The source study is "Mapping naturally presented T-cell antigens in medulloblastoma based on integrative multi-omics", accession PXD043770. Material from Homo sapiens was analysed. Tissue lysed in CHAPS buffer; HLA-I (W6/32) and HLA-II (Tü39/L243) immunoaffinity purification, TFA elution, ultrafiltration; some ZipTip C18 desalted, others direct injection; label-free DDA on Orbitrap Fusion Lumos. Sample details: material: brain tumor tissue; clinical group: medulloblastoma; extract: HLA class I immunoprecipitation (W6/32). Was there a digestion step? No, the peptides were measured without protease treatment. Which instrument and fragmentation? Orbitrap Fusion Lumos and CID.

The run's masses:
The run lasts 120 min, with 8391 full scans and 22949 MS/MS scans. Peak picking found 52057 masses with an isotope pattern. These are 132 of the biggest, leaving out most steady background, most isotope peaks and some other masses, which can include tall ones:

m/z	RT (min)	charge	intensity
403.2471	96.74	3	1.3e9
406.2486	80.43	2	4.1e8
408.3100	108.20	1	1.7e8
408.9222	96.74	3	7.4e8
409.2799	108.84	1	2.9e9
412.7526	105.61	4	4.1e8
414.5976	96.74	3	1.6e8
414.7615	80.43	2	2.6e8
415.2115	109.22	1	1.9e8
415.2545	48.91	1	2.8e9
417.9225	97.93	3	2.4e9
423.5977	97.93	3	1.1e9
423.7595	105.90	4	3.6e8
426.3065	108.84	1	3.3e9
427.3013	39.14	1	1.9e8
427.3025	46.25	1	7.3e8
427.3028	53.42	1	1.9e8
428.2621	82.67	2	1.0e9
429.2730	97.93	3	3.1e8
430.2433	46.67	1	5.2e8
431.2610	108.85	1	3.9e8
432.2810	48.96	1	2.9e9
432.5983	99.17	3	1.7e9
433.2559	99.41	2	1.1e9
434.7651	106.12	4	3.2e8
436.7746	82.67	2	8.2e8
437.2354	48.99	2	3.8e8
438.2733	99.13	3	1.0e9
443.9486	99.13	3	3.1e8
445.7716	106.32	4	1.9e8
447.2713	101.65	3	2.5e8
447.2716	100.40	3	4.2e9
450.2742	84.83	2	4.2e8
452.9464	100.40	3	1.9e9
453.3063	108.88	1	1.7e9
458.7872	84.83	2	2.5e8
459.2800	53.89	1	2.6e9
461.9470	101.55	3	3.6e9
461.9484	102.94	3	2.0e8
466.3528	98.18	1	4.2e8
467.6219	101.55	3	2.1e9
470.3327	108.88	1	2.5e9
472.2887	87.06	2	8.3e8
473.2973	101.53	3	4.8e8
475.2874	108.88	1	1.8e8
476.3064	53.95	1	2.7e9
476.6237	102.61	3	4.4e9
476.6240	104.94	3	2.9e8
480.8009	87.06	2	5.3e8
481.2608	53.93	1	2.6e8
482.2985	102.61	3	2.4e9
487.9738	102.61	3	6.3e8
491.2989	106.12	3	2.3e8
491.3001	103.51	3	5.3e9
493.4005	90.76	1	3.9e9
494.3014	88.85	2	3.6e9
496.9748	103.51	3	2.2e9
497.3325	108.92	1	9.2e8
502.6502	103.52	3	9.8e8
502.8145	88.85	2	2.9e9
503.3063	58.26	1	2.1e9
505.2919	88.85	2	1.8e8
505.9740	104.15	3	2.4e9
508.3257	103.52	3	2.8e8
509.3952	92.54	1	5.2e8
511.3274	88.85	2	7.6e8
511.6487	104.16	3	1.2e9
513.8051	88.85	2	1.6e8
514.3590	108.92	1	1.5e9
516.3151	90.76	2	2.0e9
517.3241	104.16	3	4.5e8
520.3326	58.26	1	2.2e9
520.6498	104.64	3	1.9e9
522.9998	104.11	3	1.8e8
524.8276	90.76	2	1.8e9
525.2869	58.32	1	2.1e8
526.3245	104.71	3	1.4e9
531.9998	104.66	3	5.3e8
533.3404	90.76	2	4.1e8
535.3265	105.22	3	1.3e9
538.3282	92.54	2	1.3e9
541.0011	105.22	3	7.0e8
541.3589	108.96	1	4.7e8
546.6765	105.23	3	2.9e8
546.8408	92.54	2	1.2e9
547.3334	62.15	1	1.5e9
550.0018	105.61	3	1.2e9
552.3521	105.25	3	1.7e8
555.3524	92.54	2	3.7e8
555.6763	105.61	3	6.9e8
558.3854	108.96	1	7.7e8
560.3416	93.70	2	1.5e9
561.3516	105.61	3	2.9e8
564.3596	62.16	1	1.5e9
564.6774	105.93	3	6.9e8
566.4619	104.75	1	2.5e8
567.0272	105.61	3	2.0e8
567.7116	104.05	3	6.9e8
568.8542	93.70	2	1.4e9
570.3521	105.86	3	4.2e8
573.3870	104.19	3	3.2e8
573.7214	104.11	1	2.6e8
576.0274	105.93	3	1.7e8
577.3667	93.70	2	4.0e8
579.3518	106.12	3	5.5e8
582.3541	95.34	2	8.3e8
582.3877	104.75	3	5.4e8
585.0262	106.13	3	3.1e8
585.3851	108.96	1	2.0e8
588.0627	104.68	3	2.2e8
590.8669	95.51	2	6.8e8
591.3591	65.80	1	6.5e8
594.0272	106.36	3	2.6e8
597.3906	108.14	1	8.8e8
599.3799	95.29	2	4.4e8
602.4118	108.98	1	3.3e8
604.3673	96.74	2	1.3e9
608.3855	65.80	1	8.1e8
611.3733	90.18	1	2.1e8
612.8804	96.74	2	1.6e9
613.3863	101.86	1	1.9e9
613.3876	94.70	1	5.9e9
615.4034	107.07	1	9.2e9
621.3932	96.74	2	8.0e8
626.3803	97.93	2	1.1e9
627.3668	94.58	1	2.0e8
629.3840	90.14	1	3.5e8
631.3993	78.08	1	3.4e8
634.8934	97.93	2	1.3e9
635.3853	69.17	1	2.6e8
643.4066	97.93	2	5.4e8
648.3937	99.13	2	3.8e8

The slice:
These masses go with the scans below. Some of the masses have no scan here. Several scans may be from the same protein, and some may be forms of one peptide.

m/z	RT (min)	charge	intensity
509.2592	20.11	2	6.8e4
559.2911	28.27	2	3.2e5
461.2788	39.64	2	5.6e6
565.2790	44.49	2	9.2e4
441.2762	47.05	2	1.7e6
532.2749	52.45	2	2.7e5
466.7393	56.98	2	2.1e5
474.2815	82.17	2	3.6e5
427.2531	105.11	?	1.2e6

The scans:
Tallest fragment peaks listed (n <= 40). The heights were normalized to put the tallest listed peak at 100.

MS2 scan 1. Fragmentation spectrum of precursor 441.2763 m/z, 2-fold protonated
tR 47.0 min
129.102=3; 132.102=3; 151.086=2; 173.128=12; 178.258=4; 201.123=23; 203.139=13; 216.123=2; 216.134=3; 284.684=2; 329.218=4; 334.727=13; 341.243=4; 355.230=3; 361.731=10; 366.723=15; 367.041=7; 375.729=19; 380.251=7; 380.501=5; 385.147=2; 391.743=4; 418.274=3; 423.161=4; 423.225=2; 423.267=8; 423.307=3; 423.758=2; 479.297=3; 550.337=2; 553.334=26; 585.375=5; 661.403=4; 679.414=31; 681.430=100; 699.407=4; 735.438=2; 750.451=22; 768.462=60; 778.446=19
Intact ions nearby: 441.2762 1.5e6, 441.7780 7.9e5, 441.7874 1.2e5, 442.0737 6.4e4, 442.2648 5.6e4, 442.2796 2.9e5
Call: ISKPPGVAL (secure)
Peak labels:
mz,ion
132.102,y1
173.128,a2
201.123,b2
203.139,y2
216.134,internal-SK
329.218,b3
366.723,b8-H2O++
375.729,b8++
553.334,y6
661.403,b7-H2O
679.414,b7
681.430,y7
750.451,b8
768.462,y8

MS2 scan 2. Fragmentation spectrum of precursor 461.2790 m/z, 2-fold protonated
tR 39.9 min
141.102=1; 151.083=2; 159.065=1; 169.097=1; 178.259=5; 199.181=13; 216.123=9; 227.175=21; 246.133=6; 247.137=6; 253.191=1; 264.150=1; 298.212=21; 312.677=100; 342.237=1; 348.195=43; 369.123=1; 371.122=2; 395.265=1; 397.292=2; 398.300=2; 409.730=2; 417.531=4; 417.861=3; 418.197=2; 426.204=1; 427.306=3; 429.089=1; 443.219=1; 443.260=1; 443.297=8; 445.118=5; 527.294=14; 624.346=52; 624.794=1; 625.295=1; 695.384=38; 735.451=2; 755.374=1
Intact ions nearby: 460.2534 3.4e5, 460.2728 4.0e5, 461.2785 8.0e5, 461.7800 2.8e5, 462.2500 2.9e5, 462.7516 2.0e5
Call: LLAPPSRPA (secure)
Peak labels:
mz,ion
169.097,y2-H2O
199.181,a2
227.175,b2
264.150,y5++
298.212,b3
312.677,y6++
348.195,y7++
395.265,b4
527.294,y5
624.346,y6
695.384,y7
735.451,b7

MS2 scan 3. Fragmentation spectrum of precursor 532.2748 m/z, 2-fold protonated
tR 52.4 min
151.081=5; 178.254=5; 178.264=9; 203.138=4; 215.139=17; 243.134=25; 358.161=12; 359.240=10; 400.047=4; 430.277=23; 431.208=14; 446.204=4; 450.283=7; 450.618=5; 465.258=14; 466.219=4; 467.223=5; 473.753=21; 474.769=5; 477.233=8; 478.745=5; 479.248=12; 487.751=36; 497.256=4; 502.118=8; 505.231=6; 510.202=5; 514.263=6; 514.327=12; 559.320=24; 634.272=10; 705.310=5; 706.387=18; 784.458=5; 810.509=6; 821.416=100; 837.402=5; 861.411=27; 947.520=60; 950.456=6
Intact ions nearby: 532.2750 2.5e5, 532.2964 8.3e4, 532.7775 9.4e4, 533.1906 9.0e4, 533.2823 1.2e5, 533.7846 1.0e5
Call: IEDFEARIA (secure)
Peak labels:
mz,ion
203.138,y2
215.139,a2
243.134,b2
358.161,b3
359.240,y3
430.277,y4
431.208,b7++
467.223,y8-NH3++
477.233,a4
478.745,b8-H2O++
487.751,b8++
505.231,b4
559.320,y5
634.272,b5
705.310,b6
706.387,y6
821.416,y7
861.411,b7
950.456,y8

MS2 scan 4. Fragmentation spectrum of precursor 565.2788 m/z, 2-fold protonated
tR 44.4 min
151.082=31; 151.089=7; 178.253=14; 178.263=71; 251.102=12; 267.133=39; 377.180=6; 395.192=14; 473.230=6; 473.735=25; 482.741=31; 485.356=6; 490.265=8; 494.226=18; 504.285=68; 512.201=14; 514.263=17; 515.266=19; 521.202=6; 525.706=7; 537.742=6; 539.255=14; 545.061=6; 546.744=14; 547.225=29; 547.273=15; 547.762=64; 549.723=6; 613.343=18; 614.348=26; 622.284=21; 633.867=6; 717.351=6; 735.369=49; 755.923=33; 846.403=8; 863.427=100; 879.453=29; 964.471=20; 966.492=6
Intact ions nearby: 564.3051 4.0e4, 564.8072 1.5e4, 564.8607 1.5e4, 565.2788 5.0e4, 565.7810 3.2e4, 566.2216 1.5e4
Call: YSKDQLQTF (secure)
Peak labels:
mz,ion
251.102,b2
267.133,y2
377.180,y3-H2O
395.192,y3
473.735,b8-H2O++
482.741,b8++
490.265,y4-H2O
494.226,b4
622.284,b5
717.351,b6-H2O
735.369,b6
846.403,b7-NH3
863.427,b7
879.453,y7
964.471,b8
966.492,y8

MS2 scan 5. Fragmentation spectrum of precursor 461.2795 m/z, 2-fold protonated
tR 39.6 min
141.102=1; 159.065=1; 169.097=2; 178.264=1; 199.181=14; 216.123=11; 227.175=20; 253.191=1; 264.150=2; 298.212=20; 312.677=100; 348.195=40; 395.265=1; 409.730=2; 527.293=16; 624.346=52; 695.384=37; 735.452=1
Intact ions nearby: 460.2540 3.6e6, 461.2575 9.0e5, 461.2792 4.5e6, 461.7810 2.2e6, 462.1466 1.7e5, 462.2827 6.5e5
Same precursor as scan 2 and at about the same time. The peaks in common include scan 2's b4, b7, y5, y5++, y6, y6++, y7 and y7++.
Call: LLAPPSRPA (secure)
Peak labels:
mz,ion
169.097,y2-H2O
199.181,a2
227.175,b2
264.150,y5++
298.212,b3
312.677,y6++
348.195,y7++
395.265,b4
527.293,y5
624.346,y6
695.384,y7
735.452,b7

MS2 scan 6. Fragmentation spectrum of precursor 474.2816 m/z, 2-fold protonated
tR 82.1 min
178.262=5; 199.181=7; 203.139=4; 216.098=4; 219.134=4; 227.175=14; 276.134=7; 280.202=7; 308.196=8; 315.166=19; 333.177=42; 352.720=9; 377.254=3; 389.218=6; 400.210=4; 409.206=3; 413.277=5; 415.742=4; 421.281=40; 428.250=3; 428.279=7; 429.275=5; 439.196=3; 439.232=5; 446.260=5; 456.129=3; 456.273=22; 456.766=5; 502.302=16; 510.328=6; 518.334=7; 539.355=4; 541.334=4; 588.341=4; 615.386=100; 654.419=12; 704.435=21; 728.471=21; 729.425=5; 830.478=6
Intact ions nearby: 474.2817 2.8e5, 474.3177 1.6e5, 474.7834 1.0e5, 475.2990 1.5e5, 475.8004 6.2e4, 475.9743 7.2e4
Call: FQILLNTV (probable)
Peak labels:
mz,ion
199.181,internal-IL-CO
216.098,internal-NT
219.134,y2
227.175,internal-IL
276.134,b2
315.166,y3-H2O
333.177,y3
389.218,b3
428.250,y4-H2O
446.260,y4
502.302,b4
541.334,y5-H2O
615.386,b5
654.419,y6-H2O
729.425,b6
830.478,b7

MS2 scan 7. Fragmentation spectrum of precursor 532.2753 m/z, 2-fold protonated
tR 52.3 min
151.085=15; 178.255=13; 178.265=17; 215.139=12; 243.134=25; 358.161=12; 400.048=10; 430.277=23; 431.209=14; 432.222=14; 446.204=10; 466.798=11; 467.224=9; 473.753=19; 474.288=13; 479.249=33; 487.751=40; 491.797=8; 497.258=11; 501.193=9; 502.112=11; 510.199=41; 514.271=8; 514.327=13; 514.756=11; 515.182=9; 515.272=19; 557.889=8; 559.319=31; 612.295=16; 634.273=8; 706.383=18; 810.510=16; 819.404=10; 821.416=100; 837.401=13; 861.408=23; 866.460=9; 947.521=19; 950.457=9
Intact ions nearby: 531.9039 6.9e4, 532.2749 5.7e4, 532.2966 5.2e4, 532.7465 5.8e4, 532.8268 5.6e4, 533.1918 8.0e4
Same precursor as scan 3 and at about the same time. Recurring here: scan 3's b7, b7++, b8++, y4, y5, y6, y7 and y8.
Call: IEDFEARIA (secure)
Peak labels:
mz,ion
215.139,a2
243.134,b2
358.161,b3
430.277,y4
431.209,b7++
467.224,y8-NH3++
487.751,b8++
559.319,y5
634.273,b5
706.383,y6
821.416,y7
861.408,b7
950.457,y8

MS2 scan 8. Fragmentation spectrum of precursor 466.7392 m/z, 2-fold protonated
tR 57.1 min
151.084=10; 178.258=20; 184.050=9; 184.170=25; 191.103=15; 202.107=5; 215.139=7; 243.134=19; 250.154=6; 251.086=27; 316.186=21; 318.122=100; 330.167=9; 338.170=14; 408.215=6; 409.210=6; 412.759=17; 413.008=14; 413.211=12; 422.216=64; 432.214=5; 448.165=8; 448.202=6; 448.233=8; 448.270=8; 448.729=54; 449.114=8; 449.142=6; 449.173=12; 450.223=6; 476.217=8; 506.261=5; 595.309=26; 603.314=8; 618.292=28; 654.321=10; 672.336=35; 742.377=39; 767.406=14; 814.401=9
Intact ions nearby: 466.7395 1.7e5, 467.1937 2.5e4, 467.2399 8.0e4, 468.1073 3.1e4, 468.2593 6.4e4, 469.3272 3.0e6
Call: IESPPAFTA (secure)
Peak labels:
mz,ion
191.103,y2
215.139,a2
243.134,b2
330.167,b3
338.170,y3
409.210,y4
506.261,y5
595.309,b6
603.314,y6
672.336,y7-H2O
742.377,b7

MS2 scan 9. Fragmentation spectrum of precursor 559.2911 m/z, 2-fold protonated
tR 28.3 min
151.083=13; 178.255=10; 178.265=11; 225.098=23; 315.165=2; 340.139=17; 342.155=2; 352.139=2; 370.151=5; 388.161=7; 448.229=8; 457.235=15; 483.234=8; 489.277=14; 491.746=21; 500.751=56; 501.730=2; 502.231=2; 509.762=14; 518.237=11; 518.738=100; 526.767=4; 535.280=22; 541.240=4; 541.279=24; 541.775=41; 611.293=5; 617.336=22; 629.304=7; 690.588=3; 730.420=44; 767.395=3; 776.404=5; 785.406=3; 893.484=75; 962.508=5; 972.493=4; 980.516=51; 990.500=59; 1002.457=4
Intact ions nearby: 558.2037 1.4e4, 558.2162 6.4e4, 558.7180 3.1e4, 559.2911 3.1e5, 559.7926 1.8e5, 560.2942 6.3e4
Call: HSYLQRQSV (secure)
Peak labels:
mz,ion
225.098,b2
315.165,y3-H2O
370.151,b3-H2O
388.161,b3
448.229,b7-H2O++
457.235,b7++
483.234,b4-H2O
489.277,y4
491.746,b8-H2O++
500.751,b8++
611.293,b5-H2O
617.336,y5
629.304,b5
730.420,y6
767.395,b6-H2O
785.406,b6
893.484,y7
962.508,y8-H2O
980.516,y8

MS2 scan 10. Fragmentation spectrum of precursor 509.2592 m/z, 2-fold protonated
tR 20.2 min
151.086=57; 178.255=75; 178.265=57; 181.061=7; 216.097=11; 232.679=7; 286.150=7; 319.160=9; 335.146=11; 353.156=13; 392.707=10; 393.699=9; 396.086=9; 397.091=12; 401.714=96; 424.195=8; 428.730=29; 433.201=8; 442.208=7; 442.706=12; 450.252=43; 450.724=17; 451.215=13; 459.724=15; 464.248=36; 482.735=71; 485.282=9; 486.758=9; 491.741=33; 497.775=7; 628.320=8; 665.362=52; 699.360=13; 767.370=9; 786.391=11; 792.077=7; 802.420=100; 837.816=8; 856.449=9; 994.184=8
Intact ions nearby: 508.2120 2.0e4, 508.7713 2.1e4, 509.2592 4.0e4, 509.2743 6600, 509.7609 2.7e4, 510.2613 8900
Call: SQHKFASNV (secure)
Peak labels:
mz,ion
216.097,b2
319.160,y3
335.146,b3-H2O
353.156,b3
392.707,y7-H2O++
393.699,b7++
401.714,y7++
442.208,b8-NH3++
450.724,b8++
628.320,b5
665.362,y6
699.360,b6
786.391,b7
802.420,y7

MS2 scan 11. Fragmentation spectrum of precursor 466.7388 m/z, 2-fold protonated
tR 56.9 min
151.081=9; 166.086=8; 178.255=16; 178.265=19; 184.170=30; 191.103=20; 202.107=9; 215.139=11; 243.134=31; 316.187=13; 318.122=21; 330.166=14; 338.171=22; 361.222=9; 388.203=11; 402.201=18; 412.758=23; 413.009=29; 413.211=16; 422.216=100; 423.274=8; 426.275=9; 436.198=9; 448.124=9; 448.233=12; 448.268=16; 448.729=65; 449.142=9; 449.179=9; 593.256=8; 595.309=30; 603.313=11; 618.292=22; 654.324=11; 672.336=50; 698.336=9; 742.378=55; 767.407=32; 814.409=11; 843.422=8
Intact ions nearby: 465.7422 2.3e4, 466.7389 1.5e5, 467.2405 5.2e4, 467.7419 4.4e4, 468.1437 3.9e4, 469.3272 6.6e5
Same precursor as scan 8 and at about the same time. Shared peaks include that scan's b2, b3, b6, b7, y2, y3 and y6.
Call: IESPPAFTA (secure)
Peak labels:
mz,ion
191.103,y2
215.139,a2
243.134,b2
330.166,b3
338.171,y3
595.309,b6
603.313,y6
672.336,y7-H2O
742.378,b7
843.422,b8

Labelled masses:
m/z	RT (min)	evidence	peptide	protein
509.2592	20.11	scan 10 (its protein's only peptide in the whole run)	SQHKFASNV	PUM1 (or a close relative) (rests on one peptide)
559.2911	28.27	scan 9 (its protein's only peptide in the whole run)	HSYLQRQSV	RIPOR3 (rests on one peptide)
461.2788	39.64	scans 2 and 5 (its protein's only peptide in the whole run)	LLAPPSRPA	GP1BB (rests on one peptide)
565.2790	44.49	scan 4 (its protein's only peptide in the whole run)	YSKDQLQTF	ACTR1A (or a close relative) (rests on one peptide)
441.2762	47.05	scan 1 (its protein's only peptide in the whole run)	ISKPPGVAL	SOX10 (rests on one peptide)
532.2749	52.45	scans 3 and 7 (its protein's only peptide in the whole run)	IEDFEARIA	NDUFA13 (rests on one peptide)
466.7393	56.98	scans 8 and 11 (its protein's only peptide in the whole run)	IESPPAFTA	TADA1 (rests on one peptide)
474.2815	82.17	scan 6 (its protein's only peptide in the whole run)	FQILLNTV	DIAPH1 (rests on one peptide)
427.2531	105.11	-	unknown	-